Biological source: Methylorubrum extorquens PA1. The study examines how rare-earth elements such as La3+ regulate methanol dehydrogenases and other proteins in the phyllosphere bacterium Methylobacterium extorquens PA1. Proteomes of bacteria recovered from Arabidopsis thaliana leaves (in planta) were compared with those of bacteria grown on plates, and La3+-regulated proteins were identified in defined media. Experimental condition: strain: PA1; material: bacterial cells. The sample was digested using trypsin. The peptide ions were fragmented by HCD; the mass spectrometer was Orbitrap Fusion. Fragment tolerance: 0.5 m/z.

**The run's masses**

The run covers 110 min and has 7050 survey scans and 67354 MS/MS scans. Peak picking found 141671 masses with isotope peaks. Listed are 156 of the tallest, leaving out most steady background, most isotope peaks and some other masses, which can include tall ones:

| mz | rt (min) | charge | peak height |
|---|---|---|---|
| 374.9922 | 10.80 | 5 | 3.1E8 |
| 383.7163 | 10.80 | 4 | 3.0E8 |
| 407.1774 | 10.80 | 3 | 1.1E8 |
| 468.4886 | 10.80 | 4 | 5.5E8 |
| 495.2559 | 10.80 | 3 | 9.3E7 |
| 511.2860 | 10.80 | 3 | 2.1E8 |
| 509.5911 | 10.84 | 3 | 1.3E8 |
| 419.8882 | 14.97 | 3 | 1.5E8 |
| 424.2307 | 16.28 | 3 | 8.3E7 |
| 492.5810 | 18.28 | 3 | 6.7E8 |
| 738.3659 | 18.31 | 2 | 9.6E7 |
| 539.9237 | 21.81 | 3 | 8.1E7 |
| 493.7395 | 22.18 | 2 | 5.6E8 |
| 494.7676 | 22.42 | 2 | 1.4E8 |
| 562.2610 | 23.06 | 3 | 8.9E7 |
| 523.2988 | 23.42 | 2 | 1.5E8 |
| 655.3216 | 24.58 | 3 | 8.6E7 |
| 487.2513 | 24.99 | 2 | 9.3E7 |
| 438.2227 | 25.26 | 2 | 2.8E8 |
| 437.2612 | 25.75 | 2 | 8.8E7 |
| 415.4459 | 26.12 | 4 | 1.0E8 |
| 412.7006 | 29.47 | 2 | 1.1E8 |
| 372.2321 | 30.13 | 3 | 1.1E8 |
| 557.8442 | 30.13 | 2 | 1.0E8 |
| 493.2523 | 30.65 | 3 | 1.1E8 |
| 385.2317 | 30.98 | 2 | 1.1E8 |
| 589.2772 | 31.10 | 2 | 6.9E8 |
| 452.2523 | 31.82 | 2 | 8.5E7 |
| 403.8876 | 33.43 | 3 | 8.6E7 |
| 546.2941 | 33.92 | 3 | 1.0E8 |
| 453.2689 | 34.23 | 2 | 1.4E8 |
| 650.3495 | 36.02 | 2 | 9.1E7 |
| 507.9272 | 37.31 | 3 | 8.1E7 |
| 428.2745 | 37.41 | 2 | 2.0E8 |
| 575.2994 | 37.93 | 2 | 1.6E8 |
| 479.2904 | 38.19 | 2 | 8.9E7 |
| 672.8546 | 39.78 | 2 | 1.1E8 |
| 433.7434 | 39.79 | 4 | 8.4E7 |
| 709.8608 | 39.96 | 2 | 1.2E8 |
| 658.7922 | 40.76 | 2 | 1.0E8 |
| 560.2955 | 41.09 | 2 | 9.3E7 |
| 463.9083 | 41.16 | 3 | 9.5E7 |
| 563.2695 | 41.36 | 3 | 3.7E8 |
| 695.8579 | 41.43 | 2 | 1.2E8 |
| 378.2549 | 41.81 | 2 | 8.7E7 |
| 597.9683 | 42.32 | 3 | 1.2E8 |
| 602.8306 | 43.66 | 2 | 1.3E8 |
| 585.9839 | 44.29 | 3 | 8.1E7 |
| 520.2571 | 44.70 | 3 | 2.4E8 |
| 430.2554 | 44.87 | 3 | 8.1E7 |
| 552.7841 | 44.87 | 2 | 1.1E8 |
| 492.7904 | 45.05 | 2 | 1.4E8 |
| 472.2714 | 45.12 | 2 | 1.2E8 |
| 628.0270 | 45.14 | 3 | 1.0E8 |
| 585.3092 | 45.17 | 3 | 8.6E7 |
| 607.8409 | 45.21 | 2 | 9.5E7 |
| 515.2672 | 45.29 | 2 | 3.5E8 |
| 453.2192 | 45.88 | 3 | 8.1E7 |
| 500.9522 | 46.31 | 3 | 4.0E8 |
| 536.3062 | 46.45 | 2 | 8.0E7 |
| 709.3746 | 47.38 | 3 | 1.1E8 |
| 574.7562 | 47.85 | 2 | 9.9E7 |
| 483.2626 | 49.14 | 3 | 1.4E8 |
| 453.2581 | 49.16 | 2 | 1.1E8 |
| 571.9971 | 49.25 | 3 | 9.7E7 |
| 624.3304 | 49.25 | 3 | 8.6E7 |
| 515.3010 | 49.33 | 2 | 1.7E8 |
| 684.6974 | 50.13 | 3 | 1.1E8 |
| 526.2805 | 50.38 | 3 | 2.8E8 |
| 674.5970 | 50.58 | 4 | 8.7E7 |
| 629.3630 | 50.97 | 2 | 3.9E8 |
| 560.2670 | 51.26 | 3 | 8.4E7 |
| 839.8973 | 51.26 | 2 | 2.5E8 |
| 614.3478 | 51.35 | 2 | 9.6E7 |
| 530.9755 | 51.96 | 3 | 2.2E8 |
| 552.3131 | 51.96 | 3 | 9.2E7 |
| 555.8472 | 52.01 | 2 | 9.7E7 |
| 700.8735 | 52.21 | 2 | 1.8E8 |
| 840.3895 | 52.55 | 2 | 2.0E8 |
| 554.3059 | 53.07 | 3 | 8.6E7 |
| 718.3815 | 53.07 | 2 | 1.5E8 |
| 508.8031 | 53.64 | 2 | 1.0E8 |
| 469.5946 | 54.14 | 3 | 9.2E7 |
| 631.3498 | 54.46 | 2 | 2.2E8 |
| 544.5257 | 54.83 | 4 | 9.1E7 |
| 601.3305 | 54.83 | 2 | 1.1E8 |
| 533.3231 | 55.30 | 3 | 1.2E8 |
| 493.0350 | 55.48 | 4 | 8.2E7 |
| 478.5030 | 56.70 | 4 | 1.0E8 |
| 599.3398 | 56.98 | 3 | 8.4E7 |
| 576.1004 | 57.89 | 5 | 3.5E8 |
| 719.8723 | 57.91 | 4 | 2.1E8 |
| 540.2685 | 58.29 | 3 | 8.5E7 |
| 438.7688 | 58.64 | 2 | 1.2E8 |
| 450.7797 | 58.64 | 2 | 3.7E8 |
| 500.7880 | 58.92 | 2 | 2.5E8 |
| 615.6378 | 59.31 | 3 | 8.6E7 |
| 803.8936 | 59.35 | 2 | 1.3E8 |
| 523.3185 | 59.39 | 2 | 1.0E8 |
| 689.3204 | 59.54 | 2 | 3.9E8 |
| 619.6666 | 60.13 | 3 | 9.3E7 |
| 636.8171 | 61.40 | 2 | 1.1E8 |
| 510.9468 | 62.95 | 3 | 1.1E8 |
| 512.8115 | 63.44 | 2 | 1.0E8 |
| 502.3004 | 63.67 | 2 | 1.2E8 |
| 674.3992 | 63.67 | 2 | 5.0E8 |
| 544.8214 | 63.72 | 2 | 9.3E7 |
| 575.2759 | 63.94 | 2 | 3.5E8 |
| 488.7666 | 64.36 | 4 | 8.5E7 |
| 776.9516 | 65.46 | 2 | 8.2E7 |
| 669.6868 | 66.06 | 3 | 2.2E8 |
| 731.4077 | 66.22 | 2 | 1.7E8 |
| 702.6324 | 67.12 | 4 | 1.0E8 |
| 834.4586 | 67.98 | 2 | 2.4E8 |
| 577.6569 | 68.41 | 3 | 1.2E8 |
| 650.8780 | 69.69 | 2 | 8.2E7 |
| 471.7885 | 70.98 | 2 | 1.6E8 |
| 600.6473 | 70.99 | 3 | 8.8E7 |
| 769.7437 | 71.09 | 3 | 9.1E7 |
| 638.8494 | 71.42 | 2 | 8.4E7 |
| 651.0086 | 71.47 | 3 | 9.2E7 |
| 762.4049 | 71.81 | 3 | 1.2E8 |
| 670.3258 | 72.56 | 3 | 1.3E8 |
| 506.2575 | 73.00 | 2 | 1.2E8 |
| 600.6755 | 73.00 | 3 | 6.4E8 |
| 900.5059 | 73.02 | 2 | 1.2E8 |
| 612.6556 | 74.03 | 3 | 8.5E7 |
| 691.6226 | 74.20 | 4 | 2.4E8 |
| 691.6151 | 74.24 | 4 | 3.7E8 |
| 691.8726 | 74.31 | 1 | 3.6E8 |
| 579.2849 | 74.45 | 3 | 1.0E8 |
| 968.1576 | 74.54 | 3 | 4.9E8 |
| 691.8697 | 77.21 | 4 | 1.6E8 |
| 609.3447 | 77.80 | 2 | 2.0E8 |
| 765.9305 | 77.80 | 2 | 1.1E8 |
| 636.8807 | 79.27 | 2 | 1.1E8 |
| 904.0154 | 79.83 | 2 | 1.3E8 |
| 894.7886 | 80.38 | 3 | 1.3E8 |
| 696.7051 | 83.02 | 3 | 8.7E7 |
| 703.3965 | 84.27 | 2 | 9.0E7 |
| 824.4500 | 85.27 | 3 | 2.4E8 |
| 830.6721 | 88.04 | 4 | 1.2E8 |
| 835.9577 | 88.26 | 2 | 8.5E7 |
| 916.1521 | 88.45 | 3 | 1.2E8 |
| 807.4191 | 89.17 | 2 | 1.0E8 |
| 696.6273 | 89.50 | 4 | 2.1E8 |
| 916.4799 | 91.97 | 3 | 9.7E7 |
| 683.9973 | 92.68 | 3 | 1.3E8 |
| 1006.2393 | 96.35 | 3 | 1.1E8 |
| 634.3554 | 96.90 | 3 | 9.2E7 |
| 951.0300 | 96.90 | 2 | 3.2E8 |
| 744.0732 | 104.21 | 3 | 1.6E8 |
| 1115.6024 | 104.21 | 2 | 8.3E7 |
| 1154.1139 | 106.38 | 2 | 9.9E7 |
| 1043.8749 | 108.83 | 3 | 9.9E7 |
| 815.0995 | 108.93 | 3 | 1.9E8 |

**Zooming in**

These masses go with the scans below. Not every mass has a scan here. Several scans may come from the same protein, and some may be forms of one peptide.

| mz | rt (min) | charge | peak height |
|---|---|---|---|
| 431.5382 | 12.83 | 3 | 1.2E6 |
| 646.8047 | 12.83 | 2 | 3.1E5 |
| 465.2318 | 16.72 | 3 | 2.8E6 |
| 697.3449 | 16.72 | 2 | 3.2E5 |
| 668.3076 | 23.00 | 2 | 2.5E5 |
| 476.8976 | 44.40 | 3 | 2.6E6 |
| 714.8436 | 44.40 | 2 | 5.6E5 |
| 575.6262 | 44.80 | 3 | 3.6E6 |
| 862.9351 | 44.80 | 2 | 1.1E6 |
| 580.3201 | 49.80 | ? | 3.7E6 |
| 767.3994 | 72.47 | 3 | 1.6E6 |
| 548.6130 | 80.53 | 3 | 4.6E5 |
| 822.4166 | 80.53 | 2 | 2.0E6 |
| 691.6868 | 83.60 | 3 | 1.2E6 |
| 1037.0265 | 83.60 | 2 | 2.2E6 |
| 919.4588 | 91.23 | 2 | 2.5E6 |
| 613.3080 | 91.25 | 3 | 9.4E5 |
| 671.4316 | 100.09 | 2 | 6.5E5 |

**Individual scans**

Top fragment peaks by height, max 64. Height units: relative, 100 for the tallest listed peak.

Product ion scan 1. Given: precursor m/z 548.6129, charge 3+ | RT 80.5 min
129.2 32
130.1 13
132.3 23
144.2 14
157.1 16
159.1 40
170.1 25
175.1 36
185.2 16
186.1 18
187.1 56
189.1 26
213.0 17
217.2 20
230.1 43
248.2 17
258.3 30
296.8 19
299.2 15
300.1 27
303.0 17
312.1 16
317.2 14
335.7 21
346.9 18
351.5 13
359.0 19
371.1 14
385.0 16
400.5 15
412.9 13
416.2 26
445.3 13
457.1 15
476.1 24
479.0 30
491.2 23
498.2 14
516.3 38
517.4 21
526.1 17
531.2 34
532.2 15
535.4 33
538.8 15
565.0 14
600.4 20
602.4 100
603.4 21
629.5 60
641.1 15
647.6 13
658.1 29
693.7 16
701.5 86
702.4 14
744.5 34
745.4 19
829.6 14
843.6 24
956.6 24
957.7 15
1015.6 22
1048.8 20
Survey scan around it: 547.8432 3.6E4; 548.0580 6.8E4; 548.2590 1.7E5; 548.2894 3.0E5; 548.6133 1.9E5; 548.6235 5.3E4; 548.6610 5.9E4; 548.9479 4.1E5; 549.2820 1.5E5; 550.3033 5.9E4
Rank 1: DTLDALDAQVADLQR - 99%
Marked peaks:
129.2 32 ?
130.1 13 ?
132.3 23 ?
144.2 14 ?
157.1 16 ?
159.1 40 ?
170.1 25 ?
175.1 36 y1
185.2 16 ?
186.1 18 ?
187.1 56 ?
189.1 26 a2
213.0 17 ?
217.2 20 b2
230.1 43 ?
248.2 17 ?
258.3 30 ?
296.8 19 ?
299.2 15 ?
300.1 27 ?
303.0 17 ?
312.1 16 ?
317.2 14 ?
335.7 21 ?
346.9 18 ?
351.5 13 y6^2
359.0 19 ?
371.1 14 ?
385.0 16 ?
400.5 15 ?
412.9 13 ?
416.2 26 y3
445.3 13 b4
457.1 15 ?
476.1 24 ?
479.0 30 ?
491.2 23 ?
498.2 14 ?
516.3 38 b5
517.4 21 ?
526.1 17 ?
531.2 34 y4
532.2 15 y4 M+1
535.4 33 ?
538.8 15 ?
565.0 14 y10^2
600.4 20 y11^2
602.4 100 y5
603.4 21 y5 M+1
629.5 60 b6
641.1 15 ?
647.6 13 ?
658.1 29 y12^2
693.7 16 ?
701.5 86 y6
702.4 14 y6 M+1
744.5 34 b7
745.4 19 b7 M+1
829.6 14 y7
843.6 24 ?
956.6 24 ?
957.7 15 ?
1015.6 22 y9
1048.8 20 ?

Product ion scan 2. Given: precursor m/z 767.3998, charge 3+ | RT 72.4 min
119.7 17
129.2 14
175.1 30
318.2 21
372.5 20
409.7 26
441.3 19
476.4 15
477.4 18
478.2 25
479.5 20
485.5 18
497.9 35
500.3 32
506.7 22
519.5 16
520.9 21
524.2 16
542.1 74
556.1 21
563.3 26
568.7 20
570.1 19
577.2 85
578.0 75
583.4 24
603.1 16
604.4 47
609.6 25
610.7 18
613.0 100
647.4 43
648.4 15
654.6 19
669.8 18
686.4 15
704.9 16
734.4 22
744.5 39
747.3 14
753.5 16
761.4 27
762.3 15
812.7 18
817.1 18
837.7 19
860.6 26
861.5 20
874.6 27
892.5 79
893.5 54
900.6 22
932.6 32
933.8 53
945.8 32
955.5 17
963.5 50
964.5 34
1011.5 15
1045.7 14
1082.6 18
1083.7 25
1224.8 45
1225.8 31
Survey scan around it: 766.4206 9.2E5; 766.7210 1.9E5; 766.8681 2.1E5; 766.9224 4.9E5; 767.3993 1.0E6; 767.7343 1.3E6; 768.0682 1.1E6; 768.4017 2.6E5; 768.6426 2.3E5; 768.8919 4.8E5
Rank 1: ARLNEC[+57.0215]PLGAAALAGTSFPIDR - 99%
Marked peaks:
119.7 17 ?
129.2 14 ?
175.1 30 y1
318.2 21 ?
372.5 20 ?
409.7 26 ?
441.3 19 ?
476.4 15 ?
477.4 18 ?
478.2 25 ?
479.5 20 ?
485.5 18 ?
497.9 35 ?
500.3 32 y4
506.7 22 b9^2
519.5 16 ?
520.9 21 ?
524.2 16 ?
542.1 74 b10^2
556.1 21 ?
563.3 26 ?
568.7 20 ?
570.1 19 ?
577.2 85 b11^2
578.0 75 ?
583.4 24 ?
603.1 16 ?
604.4 47 ?
609.6 25 ?
610.7 18 ?
613.0 100 b12^2
647.4 43 y5
648.4 15 y5 M+1
654.6 19 ?
669.8 18 b13^2
686.4 15 ?
704.9 16 b14^2
734.4 22 y6
744.5 39 b6
747.3 14 ?
753.5 16 ?
761.4 27 precursor-H2O^3
762.3 15 ?
812.7 18 ?
817.1 18 ?
837.7 19 ?
860.6 26 ?
861.5 20 ?
874.6 27 ?
892.5 79 y8
893.5 54 y8 M+1
900.6 22 ?
932.6 32 ?
933.8 53 ?
945.8 32 ?
955.5 17 ?
963.5 50 y9
964.5 34 y9 M+1
1011.5 15 b9
1045.7 14 ?
1082.6 18 b10
1083.7 25 ?
1224.8 45 b12
1225.8 31 b12 M+1

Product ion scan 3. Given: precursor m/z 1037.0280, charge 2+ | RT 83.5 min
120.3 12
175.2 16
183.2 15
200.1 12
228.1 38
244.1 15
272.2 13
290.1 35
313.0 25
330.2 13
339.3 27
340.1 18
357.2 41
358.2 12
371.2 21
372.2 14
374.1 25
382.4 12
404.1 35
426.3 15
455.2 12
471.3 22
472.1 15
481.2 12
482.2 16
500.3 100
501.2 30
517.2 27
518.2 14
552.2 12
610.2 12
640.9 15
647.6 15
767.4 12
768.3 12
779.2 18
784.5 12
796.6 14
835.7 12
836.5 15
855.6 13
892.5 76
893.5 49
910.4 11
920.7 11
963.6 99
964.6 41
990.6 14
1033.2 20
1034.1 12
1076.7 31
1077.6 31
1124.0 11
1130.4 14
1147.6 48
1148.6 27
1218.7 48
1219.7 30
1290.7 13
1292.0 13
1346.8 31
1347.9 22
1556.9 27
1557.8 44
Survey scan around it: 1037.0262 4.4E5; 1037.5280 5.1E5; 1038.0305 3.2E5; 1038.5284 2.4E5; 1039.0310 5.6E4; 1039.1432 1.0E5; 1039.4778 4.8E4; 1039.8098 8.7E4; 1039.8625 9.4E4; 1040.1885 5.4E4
Against scan 2, this peptide measures about 227.14 Da lighter. Recurring here: scan 2's y1, y4, y8 and y9. Shifted by that mass: that scan's b6 to 517.2 (b4 here), b9 to 784.5 (b7 here), b10 to 855.6 (b8 here).
Rank 1: LNEC[+57.0215]PLGAAALAGTSFPIDR - 99%
Marked peaks:
120.3 12 ?
175.2 16 y1
183.2 15 ?
200.1 12 a2
228.1 38 b2
244.1 15 ?
272.2 13 y2-H2O
290.1 35 y2
313.0 25 ?
330.2 13 ?
339.3 27 b3-H2O
340.1 18 ?
357.2 41 b3
358.2 12 b3 M+1
371.2 21 ?
372.2 14 ?
374.1 25 ?
382.4 12 ?
404.1 35 ?
426.3 15 ?
455.2 12 ?
471.3 22 ?
472.1 15 ?
481.2 12 ?
482.2 16 y4-H2O
500.3 100 y4
501.2 30 y4 M+1
517.2 27 b4
518.2 14 ?
552.2 12 ?
610.2 12 ?
640.9 15 ?
647.6 15 ?
767.4 12 b7-NH3
768.3 12 ?
779.2 18 y16^2
784.5 12 b7
796.6 14 ?
835.7 12 ?
836.5 15 ?
855.6 13 b8
892.5 76 y8
893.5 49 y8 M+1
910.4 11 ?
920.7 11 ?
963.6 99 y9
964.6 41 y9 M+1
990.6 14 ?
1033.2 20 ?
1034.1 12 ?
1076.7 31 y10
1077.6 31 ?
1124.0 11 ?
1130.4 14 ?
1147.6 48 y11
1148.6 27 y11 M+1
1218.7 48 y12
1219.7 30 y12 M+1
1290.7 13 ?
1292.0 13 ?
1346.8 31 y14
1347.9 22 y14 M+1
1556.9 27 y16
1557.8 44 ?

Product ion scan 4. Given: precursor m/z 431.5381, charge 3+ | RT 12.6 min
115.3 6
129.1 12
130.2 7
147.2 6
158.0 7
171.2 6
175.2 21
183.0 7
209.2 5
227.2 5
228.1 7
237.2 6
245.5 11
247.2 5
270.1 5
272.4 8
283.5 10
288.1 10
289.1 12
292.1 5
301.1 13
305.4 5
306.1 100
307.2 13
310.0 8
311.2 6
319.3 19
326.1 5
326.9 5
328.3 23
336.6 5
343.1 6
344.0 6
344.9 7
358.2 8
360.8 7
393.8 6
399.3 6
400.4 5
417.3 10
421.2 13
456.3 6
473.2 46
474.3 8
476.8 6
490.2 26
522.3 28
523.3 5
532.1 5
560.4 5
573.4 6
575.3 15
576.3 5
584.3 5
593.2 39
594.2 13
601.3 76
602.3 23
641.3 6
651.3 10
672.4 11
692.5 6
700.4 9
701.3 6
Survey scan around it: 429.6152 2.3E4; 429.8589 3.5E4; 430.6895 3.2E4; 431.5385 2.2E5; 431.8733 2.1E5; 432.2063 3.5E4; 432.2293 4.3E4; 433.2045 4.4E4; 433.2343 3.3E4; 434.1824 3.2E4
Rank 1: SRNDQVATDMR - 99%
Marked peaks:
115.3 6 ?
129.1 12 ?
130.2 7 ?
147.2 6 ?
158.0 7 ?
171.2 6 ?
175.2 21 y1
183.0 7 ?
209.2 5 ?
227.2 5 ?
228.1 7 ?
237.2 6 ?
245.5 11 ?
247.2 5 ?
270.1 5 ?
272.4 8 ?
283.5 10 ?
288.1 10 y2-H2O or y5-H2O^2
289.1 12 y2-NH3
292.1 5 ?
301.1 13 b5^2
305.4 5 ?
306.1 100 y2
307.2 13 ?
310.0 8 ?
311.2 6 ?
319.3 19 ?
326.1 5 ?
326.9 5 ?
328.3 23 ?
336.6 5 ?
343.1 6 ?
344.0 6 ?
344.9 7 ?
358.2 8 b3
360.8 7 ?
393.8 6 ?
399.3 6 ?
400.4 5 ?
417.3 10 ?
421.2 13 y3
456.3 6 ?
473.2 46 b4
474.3 8 b4 M+1
476.8 6 ?
490.2 26 ?
522.3 28 y4
523.3 5 y4 M+1
532.1 5 ?
560.4 5 ?
573.4 6 ?
575.3 15 y5-H2O
576.3 5 ?
584.3 5 ?
593.2 39 y5
594.2 13 y5 M+1
601.3 76 b5
602.3 23 b5 M+1
641.3 6 ?
651.3 10 ?
672.4 11 ?
692.5 6 ?
700.4 9 b6
701.3 6 ?

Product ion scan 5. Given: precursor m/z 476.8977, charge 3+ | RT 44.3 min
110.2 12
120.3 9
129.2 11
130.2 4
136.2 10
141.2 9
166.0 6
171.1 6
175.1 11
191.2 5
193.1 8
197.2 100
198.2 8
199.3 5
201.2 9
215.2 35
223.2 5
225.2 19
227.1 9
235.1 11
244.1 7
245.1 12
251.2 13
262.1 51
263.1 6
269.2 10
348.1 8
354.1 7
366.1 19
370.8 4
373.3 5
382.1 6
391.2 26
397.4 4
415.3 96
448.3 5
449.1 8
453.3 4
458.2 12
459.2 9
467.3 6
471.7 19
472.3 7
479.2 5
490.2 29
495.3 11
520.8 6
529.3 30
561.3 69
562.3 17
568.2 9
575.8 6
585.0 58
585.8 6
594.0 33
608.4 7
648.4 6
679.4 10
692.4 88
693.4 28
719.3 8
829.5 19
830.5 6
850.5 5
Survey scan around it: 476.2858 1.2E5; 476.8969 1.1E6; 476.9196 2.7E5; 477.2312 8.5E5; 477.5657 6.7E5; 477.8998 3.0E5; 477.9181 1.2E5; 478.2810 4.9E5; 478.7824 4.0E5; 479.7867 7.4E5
Rank 1: ELEDIHMAVESR - 99%
Marked peaks:
110.2 12 imm. H
120.3 9 ?
129.2 11 ?
130.2 4 ?
136.2 10 ?
141.2 9 ?
166.0 6 ?
171.1 6 ?
175.1 11 y1
191.2 5 ?
193.1 8 ?
197.2 100 ?
198.2 8 ?
199.3 5 ?
201.2 9 ?
215.2 35 a2
223.2 5 ?
225.2 19 b2-H2O
227.1 9 ?
235.1 11 ?
244.1 7 ?
245.1 12 y2-NH3
251.2 13 ?
262.1 51 y2
263.1 6 ?
269.2 10 ?
348.1 8 ?
354.1 7 b3-H2O
366.1 19 ?
370.8 4 ?
373.3 5 ?
382.1 6 ?
391.2 26 y3
397.4 4 ?
415.3 96 y7^2
448.3 5 ?
449.1 8 ?
453.3 4 ?
458.2 12 ?
459.2 9 ?
467.3 6 ?
471.7 19 y8^2
472.3 7 ?
479.2 5 ?
490.2 29 y4
495.3 11 ?
520.8 6 ?
529.3 30 y9^2
561.3 69 y5
562.3 17 y5 M+1
568.2 9 ?
575.8 6 ?
585.0 58 ?
585.8 6 ?
594.0 33 y10^2
608.4 7 ?
648.4 6 ?
679.4 10 ?
692.4 88 y6
693.4 28 y6 M+1
719.3 8 b6-H2O
829.5 19 y7
830.5 6 y7 M+1
850.5 5 ?

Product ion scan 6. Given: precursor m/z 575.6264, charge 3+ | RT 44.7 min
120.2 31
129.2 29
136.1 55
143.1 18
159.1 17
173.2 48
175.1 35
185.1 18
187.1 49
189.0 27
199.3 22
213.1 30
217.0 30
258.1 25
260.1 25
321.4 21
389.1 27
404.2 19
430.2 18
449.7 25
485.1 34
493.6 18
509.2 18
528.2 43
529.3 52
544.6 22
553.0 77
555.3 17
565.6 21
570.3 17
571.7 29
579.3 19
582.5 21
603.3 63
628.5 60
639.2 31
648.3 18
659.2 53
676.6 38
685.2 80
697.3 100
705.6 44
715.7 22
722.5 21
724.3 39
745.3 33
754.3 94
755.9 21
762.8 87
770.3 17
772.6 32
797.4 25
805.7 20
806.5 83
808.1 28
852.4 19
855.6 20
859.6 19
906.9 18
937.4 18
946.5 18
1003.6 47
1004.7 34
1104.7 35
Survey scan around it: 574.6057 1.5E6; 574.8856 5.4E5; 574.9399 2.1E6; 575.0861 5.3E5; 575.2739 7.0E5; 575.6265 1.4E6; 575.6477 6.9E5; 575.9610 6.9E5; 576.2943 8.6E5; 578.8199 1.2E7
Rank 1: LSDGFTTGSSIMPQKR - 99%
Marked peaks:
120.2 31 imm. F
129.2 29 ?
136.1 55 ?
143.1 18 ?
159.1 17 ?
173.2 48 a2
175.1 35 y1
185.1 18 ?
187.1 49 ?
189.0 27 ?
199.3 22 ?
213.1 30 ?
217.0 30 ?
258.1 25 ?
260.1 25 ?
321.4 21 ?
389.1 27 ?
404.2 19 ?
430.2 18 y7^2
449.7 25 ?
485.1 34 ?
493.6 18 ?
509.2 18 y14^3
528.2 43 y4
529.3 52 ?
544.6 22 ?
553.0 77 y10^2
555.3 17 ?
565.6 21 ?
570.3 17 ?
571.7 29 ?
579.3 19 ?
582.5 21 ?
603.3 63 y11^2
628.5 60 ?
639.2 31 ?
648.3 18 b13^2
659.2 53 y5
676.6 38 y12^2
685.2 80 ?
697.3 100 ?
705.6 44 y13^2
715.7 22 ?
722.5 21 b7
724.3 39 ?
745.3 33 ?
754.3 94 ?
755.9 21 ?
762.8 87 y14^2
770.3 17 ?
772.6 32 y6
797.4 25 y15-H2O^2
805.7 20 ?
806.5 83 y15^2
808.1 28 ?
852.4 19 ?
855.6 20 ?
859.6 19 y7
906.9 18 ?
937.4 18 ?
946.5 18 y8
1003.6 47 y9
1004.7 34 y9 M+1
1104.7 35 y10

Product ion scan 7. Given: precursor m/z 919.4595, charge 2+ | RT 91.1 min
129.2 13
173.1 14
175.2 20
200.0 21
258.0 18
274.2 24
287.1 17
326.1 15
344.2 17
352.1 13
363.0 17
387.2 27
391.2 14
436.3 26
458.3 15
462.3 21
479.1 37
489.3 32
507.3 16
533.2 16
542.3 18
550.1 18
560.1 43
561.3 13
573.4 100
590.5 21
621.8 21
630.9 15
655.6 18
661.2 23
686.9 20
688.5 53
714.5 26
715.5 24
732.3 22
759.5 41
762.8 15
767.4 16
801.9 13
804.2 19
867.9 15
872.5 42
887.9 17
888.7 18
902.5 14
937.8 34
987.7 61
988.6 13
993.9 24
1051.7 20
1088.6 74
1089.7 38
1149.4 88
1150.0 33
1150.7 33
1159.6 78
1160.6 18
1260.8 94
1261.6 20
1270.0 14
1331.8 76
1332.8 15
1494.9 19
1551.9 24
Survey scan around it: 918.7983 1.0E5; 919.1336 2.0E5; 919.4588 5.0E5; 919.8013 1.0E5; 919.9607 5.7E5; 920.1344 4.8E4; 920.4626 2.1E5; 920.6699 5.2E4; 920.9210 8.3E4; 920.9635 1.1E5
Rank 1: AAGSGYATATDLADWLVR - 99%
Marked peaks:
129.2 13 ?
173.1 14 ?
175.2 20 y1
200.0 21 b3
258.0 18 ?
274.2 24 y2
287.1 17 b4
326.1 15 b5-H2O
344.2 17 b5
352.1 13 ?
363.0 17 ?
387.2 27 y3
391.2 14 ?
436.3 26 ?
458.3 15 ?
462.3 21 ?
479.1 37 ?
489.3 32 b6-H2O
507.3 16 b6
533.2 16 ?
542.3 18 ?
550.1 18 ?
560.1 43 ?
561.3 13 ?
573.4 100 y4
590.5 21 ?
621.8 21 ?
630.9 15 y11^2
655.6 18 ?
661.2 23 b8-H2O
686.9 20 ?
688.5 53 y5
714.5 26 ?
715.5 24 ?
732.3 22 b9-H2O
759.5 41 y6
762.8 15 ?
767.4 16 ?
801.9 13 ?
804.2 19 ?
867.9 15 ?
872.5 42 y7
887.9 17 ?
888.7 18 ?
902.5 14 ?
937.8 34 ?
987.7 61 y8
988.6 13 y8 M+1
993.9 24 ?
1051.7 20 ?
1088.6 74 y9
1089.7 38 y9 M+1
1149.4 88 ?
1150.0 33 ?
1150.7 33 b13
1159.6 78 y10
1160.6 18 y10 M+1
1260.8 94 y11
1261.6 20 y11 M+1
1270.0 14 ?
1331.8 76 y12
1332.8 15 y12 M+1
1494.9 19 y13
1551.9 24 y14

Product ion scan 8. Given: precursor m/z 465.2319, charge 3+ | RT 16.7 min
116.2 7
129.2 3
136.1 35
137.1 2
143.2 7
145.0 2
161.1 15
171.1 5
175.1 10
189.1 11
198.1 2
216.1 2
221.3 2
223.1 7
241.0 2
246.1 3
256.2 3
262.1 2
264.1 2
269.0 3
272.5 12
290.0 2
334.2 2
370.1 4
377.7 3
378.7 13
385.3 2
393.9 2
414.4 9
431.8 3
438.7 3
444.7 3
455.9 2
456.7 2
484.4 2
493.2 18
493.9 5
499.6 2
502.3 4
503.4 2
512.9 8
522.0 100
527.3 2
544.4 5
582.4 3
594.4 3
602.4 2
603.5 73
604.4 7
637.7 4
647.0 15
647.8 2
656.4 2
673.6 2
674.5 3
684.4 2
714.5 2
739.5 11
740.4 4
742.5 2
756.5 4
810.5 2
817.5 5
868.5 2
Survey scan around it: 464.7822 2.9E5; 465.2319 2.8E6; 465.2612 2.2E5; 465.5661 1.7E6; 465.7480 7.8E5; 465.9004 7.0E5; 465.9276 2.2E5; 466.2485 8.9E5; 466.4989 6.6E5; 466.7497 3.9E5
Rank 1: TSYGGTAPDNVRR - 99%
Marked peaks:
116.2 7 ?
129.2 3 ?
136.1 35 imm. Y
137.1 2 ?
143.2 7 ?
145.0 2 ?
161.1 15 a2
171.1 5 b2-H2O
175.1 10 y1
189.1 11 b2
198.1 2 ?
216.1 2 ?
221.3 2 ?
223.1 7 ?
241.0 2 ?
246.1 3 ?
256.2 3 ?
262.1 2 ?
264.1 2 ?
269.0 3 ?
272.5 12 y4^2
290.0 2 ?
334.2 2 b3-H2O
370.1 4 ?
377.7 3 ?
378.7 13 y6^2
385.3 2 ?
393.9 2 ?
414.4 9 y7^2
431.8 3 ?
438.7 3 ?
444.7 3 ?
455.9 2 ?
456.7 2 ?
484.4 2 ?
493.2 18 y9^2
493.9 5 ?
499.6 2 ?
502.3 4 ?
503.4 2 ?
512.9 8 ?
522.0 100 y10^2
527.3 2 ?
544.4 5 y4
582.4 3 ?
594.4 3 ?
602.4 2 ?
603.5 73 y11^2
604.4 7 ?
637.7 4 ?
647.0 15 y12^2
647.8 2 ?
656.4 2 ?
673.6 2 ?
674.5 3 ?
684.4 2 ?
714.5 2 ?
739.5 11 y6-NH3
740.4 4 y6-NH3 M+1
742.5 2 ?
756.5 4 y6
810.5 2 ?
817.5 5 ?
868.5 2 ?

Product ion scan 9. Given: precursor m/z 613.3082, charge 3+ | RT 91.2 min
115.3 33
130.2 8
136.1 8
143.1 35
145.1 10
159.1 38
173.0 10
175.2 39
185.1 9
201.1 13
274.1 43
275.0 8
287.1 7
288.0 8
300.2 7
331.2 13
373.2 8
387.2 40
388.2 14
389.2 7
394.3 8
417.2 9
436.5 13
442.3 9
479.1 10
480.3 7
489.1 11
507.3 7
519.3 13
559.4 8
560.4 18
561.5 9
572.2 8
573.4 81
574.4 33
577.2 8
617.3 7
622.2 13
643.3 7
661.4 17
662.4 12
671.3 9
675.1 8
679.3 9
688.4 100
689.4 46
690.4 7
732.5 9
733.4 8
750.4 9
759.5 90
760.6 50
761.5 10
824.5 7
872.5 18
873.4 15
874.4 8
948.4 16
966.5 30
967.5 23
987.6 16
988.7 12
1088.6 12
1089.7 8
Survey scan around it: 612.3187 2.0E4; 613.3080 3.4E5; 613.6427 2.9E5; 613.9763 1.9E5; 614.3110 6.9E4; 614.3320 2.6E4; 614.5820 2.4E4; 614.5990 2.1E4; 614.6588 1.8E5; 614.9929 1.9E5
Same neutral mass as scan 7, in a different charge state and at about the same time. The peaks in common include scan 7's y2, y3, y4, y5, y6, y7, y8 and y9.
Rank 1: AAGSGYATATDLADWLVR - 99%
Marked peaks:
115.3 33 ?
130.2 8 ?
136.1 8 imm. Y
143.1 35 b2
145.1 10 ?
159.1 38 imm. W
173.0 10 ?
175.2 39 y1
185.1 9 ?
201.1 13 ?
274.1 43 y2
275.0 8 ?
287.1 7 ?
288.0 8 ?
300.2 7 ?
331.2 13 ?
373.2 8 ?
387.2 40 y3
388.2 14 y3 M+1
389.2 7 ?
394.3 8 ?
417.2 9 b10-H2O^2
436.5 13 ?
442.3 9 ?
479.1 10 ?
480.3 7 ?
489.1 11 ?
507.3 7 b6
519.3 13 ?
559.4 8 ?
560.4 18 b7-H2O
561.5 9 ?
572.2 8 ?
573.4 81 y4
574.4 33 y4 M+1
577.2 8 ?
617.3 7 ?
622.2 13 ?
643.3 7 ?
661.4 17 b8-H2O
662.4 12 ?
671.3 9 ?
675.1 8 ?
679.3 9 b8
688.4 100 y5
689.4 46 y5 M+1
690.4 7 ?
732.5 9 ?
733.4 8 ?
750.4 9 b9
759.5 90 y6
760.6 50 y6 M+1
761.5 10 ?
824.5 7 ?
872.5 18 y7
873.4 15 ?
874.4 8 ?
948.4 16 b11-H2O
966.5 30 b11
967.5 23 b11 M+1
987.6 16 y8
988.7 12 y8 M+1
1088.6 12 y9
1089.7 8 y9 M+1

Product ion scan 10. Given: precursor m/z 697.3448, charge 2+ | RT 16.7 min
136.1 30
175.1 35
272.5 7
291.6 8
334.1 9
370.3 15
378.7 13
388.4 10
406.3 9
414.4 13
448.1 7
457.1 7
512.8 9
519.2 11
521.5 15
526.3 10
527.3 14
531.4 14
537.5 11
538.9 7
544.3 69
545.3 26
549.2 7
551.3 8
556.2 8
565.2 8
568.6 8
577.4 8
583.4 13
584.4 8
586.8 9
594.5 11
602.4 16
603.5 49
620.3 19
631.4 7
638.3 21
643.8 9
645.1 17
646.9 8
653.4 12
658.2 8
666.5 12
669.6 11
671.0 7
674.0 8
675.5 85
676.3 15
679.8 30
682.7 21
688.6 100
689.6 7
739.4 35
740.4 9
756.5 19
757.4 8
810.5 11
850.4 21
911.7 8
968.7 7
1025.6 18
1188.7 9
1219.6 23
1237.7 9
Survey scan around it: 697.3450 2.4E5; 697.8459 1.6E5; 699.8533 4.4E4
Same neutral mass as scan 8, at another charge and at about the same time. The peaks in common include scan 8's y1, y4, y6, y6^2, y7^2, y11^2 and y12^2.
Rank 1: TSYGGTAPDNVRR - 99%
Marked peaks:
136.1 30 imm. Y
175.1 35 y1
272.5 7 ?
291.6 8 ?
334.1 9 b3-H2O
370.3 15 ?
378.7 13 y6^2
388.4 10 ?
406.3 9 ?
414.4 13 y7^2
448.1 7 b5-H2O
457.1 7 ?
512.8 9 ?
519.2 11 ?
521.5 15 ?
526.3 10 y4-H2O
527.3 14 y4-NH3
531.4 14 ?
537.5 11 ?
538.9 7 ?
544.3 69 y4
545.3 26 y4 M+1
549.2 7 b6-H2O
551.3 8 ?
556.2 8 ?
565.2 8 ?
568.6 8 ?
577.4 8 ?
583.4 13 ?
584.4 8 ?
586.8 9 ?
594.5 11 ?
602.4 16 ?
603.5 49 y11^2
620.3 19 b7-H2O
631.4 7 ?
638.3 21 b7
643.8 9 ?
645.1 17 ?
646.9 8 y12^2
653.4 12 ?
658.2 8 ?
666.5 12 ?
669.6 11 ?
671.0 7 ?
674.0 8 ?
675.5 85 ?
676.3 15 ?
679.8 30 ?
682.7 21 ?
688.6 100 precursor-H2O^2
689.6 7 ?
739.4 35 y6-NH3
740.4 9 y6-NH3 M+1
756.5 19 y6
757.4 8 y6 M+1
810.5 11 ?
850.4 21 b9
911.7 8 ?
968.7 7 ?
1025.6 18 ?
1188.7 9 ?
1219.6 23 b12
1237.7 9 ?

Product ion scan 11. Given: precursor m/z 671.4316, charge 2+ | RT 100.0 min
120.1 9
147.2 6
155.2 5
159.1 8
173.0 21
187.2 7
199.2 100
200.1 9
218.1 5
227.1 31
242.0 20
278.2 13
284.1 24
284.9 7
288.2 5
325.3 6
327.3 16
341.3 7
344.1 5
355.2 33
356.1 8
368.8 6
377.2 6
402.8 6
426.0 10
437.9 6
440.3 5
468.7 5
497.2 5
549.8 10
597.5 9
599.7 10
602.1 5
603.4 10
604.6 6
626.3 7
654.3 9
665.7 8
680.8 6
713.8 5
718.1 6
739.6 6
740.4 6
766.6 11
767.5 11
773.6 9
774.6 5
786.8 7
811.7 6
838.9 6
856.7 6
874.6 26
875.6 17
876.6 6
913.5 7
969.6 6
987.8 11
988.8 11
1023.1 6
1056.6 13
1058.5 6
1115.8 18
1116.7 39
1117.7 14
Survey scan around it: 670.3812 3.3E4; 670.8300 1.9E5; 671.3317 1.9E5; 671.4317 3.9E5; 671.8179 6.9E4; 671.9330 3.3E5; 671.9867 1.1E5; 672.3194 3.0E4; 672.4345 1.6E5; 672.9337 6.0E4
Rank 1: IIGALTGLLIVMK - 99%
Marked peaks:
120.1 9 ?
147.2 6 y1
155.2 5 ?
159.1 8 ?
173.0 21 ?
187.2 7 ?
199.2 100 a2
200.1 9 ?
218.1 5 ?
227.1 31 b2
242.0 20 ?
278.2 13 y2
284.1 24 b3
284.9 7 ?
288.2 5 ?
325.3 6 ?
327.3 16 a4
341.3 7 ?
344.1 5 ?
355.2 33 b4
356.1 8 b4 M+1
368.8 6 ?
377.2 6 y3
402.8 6 ?
426.0 10 ?
437.9 6 y8^2
440.3 5 a5
468.7 5 ?
497.2 5 ?
549.8 10 ?
597.5 9 ?
599.7 10 ?
602.1 5 ?
603.4 10 y5
604.6 6 ?
626.3 7 b7
654.3 9 ?
665.7 8 ?
680.8 6 ?
713.8 5 ?
718.1 6 ?
739.6 6 b8
740.4 6 ?
766.6 11 ?
767.5 11 ?
773.6 9 y7
774.6 5 y7 M+1
786.8 7 ?
811.7 6 ?
838.9 6 ?
856.7 6 ?
874.6 26 y8
875.6 17 y8 M+1
876.6 6 ?
913.5 7 ?
969.6 6 y9-H2O
987.8 11 y9
988.8 11 ?
1023.1 6 ?
1056.6 13 ?
1058.5 6 ?
1115.8 18 y11
1116.7 39 ?
1117.7 14 ?

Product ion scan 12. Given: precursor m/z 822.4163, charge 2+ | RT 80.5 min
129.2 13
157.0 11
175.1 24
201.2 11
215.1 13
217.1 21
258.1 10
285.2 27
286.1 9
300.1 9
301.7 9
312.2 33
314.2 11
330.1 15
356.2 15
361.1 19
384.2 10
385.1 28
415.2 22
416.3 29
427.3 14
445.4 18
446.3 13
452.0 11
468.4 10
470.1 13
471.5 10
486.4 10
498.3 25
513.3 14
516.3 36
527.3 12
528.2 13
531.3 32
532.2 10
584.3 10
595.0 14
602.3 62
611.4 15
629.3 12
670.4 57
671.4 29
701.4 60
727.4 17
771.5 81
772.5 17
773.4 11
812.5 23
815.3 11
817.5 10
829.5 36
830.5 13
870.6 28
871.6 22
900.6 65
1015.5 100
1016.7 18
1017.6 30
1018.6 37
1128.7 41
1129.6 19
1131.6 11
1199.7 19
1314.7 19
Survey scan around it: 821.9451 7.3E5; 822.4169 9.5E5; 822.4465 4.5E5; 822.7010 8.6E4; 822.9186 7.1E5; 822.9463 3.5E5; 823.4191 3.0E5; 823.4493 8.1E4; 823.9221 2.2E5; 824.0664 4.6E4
Same neutral mass as scan 1, at another charge and at about the same time. Shared peaks include scan 1's b6, y1, y3, y4, y5, y6, y7 and y9.
Rank 1: DTLDALDAQVADLQR - 99%
Marked peaks:
129.2 13 ?
157.0 11 ?
175.1 24 y1
201.2 11 ?
215.1 13 ?
217.1 21 b2
258.1 10 ?
285.2 27 y2-H2O
286.1 9 ?
300.1 9 ?
301.7 9 ?
312.2 33 b3-H2O
314.2 11 ?
330.1 15 b3
356.2 15 ?
361.1 19 ?
384.2 10 ?
385.1 28 ?
415.2 22 y7^2
416.3 29 y3
427.3 14 ?
445.4 18 ?
446.3 13 ?
452.0 11 ?
468.4 10 ?
470.1 13 ?
471.5 10 ?
486.4 10 ?
498.3 25 b5-H2O
513.3 14 y4-H2O
516.3 36 b5
527.3 12 ?
528.2 13 ?
531.3 32 y4
532.2 10 y4 M+1
584.3 10 y5-H2O
595.0 14 ?
602.3 62 y5
611.4 15 b6-H2O
629.3 12 b6
670.4 57 ?
671.4 29 ?
701.4 60 y6
727.4 17 ?
771.5 81 ?
772.5 17 ?
773.4 11 ?
812.5 23 y7-NH3
815.3 11 b8
817.5 10 ?
829.5 36 y7
830.5 13 y7 M+1
870.6 28 ?
871.6 22 ?
900.6 65 y8
1015.5 100 y9
1016.7 18 y9 M+1
1017.6 30 ?
1018.6 37 ?
1128.7 41 y10
1129.6 19 y10 M+1
1131.6 11 ?
1199.7 19 y11
1314.7 19 y12

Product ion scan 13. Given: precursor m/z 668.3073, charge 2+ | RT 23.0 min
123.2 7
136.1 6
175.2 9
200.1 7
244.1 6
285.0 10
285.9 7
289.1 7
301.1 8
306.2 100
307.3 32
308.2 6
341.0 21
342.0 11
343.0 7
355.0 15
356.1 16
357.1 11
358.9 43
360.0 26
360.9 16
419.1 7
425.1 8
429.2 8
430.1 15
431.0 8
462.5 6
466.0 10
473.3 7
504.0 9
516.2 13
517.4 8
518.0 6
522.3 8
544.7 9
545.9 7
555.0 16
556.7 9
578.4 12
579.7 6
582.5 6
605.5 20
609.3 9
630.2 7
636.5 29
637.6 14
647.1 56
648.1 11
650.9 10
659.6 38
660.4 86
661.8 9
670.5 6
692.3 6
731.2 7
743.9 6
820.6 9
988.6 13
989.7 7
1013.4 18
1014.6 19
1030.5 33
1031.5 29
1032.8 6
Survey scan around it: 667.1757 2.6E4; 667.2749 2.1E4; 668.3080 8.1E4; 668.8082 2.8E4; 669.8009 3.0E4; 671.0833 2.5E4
Rank 1: no confident match

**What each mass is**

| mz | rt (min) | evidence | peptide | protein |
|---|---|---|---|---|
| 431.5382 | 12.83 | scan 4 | SRNDQVATDMR | argH |
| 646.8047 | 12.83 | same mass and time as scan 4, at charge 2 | SRNDQVATDMR | argH |
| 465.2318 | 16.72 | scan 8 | TSYGGTAPDNVRR | argH |
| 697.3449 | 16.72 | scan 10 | TSYGGTAPDNVRR | argH |
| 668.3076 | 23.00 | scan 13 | unlabelled | - |
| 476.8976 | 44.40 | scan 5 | ELEDIHMAVESR | argH |
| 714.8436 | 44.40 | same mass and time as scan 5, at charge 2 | ELEDIHMAVESR | argH |
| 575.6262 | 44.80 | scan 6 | LSDGFTTGSSIMPQKR | argH |
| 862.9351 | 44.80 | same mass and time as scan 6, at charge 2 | LSDGFTTGSSIMPQKR | argH |
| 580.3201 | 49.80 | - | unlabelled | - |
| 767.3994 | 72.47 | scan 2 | ARLNEC[+57.0215]PLGAAALAGTSFPIDR | argH |
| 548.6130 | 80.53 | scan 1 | DTLDALDAQVADLQR | argH |
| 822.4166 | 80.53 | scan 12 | DTLDALDAQVADLQR | argH |
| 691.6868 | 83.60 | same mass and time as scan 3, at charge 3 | LNEC[+57.0215]PLGAAALAGTSFPIDR | argH |
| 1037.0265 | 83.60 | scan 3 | LNEC[+57.0215]PLGAAALAGTSFPIDR | argH |
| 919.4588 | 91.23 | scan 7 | AAGSGYATATDLADWLVR | argH |
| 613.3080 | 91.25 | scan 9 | AAGSGYATATDLADWLVR | argH |
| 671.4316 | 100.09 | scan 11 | IIGALTGLLIVMK | argH |

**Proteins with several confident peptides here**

- Scans 1, 2, 3, 4, 5, 6, 7, 8, 9, 10, 11 and 12: 9 peptides of Argininosuccinate lyase (argH, A9W714, Methylorubrum extorquens). These scans cover residues 81-92, 109-119, 124-138, 189-210, 270-285, 300-312, 360-377 and 437-449 of its 463 residues.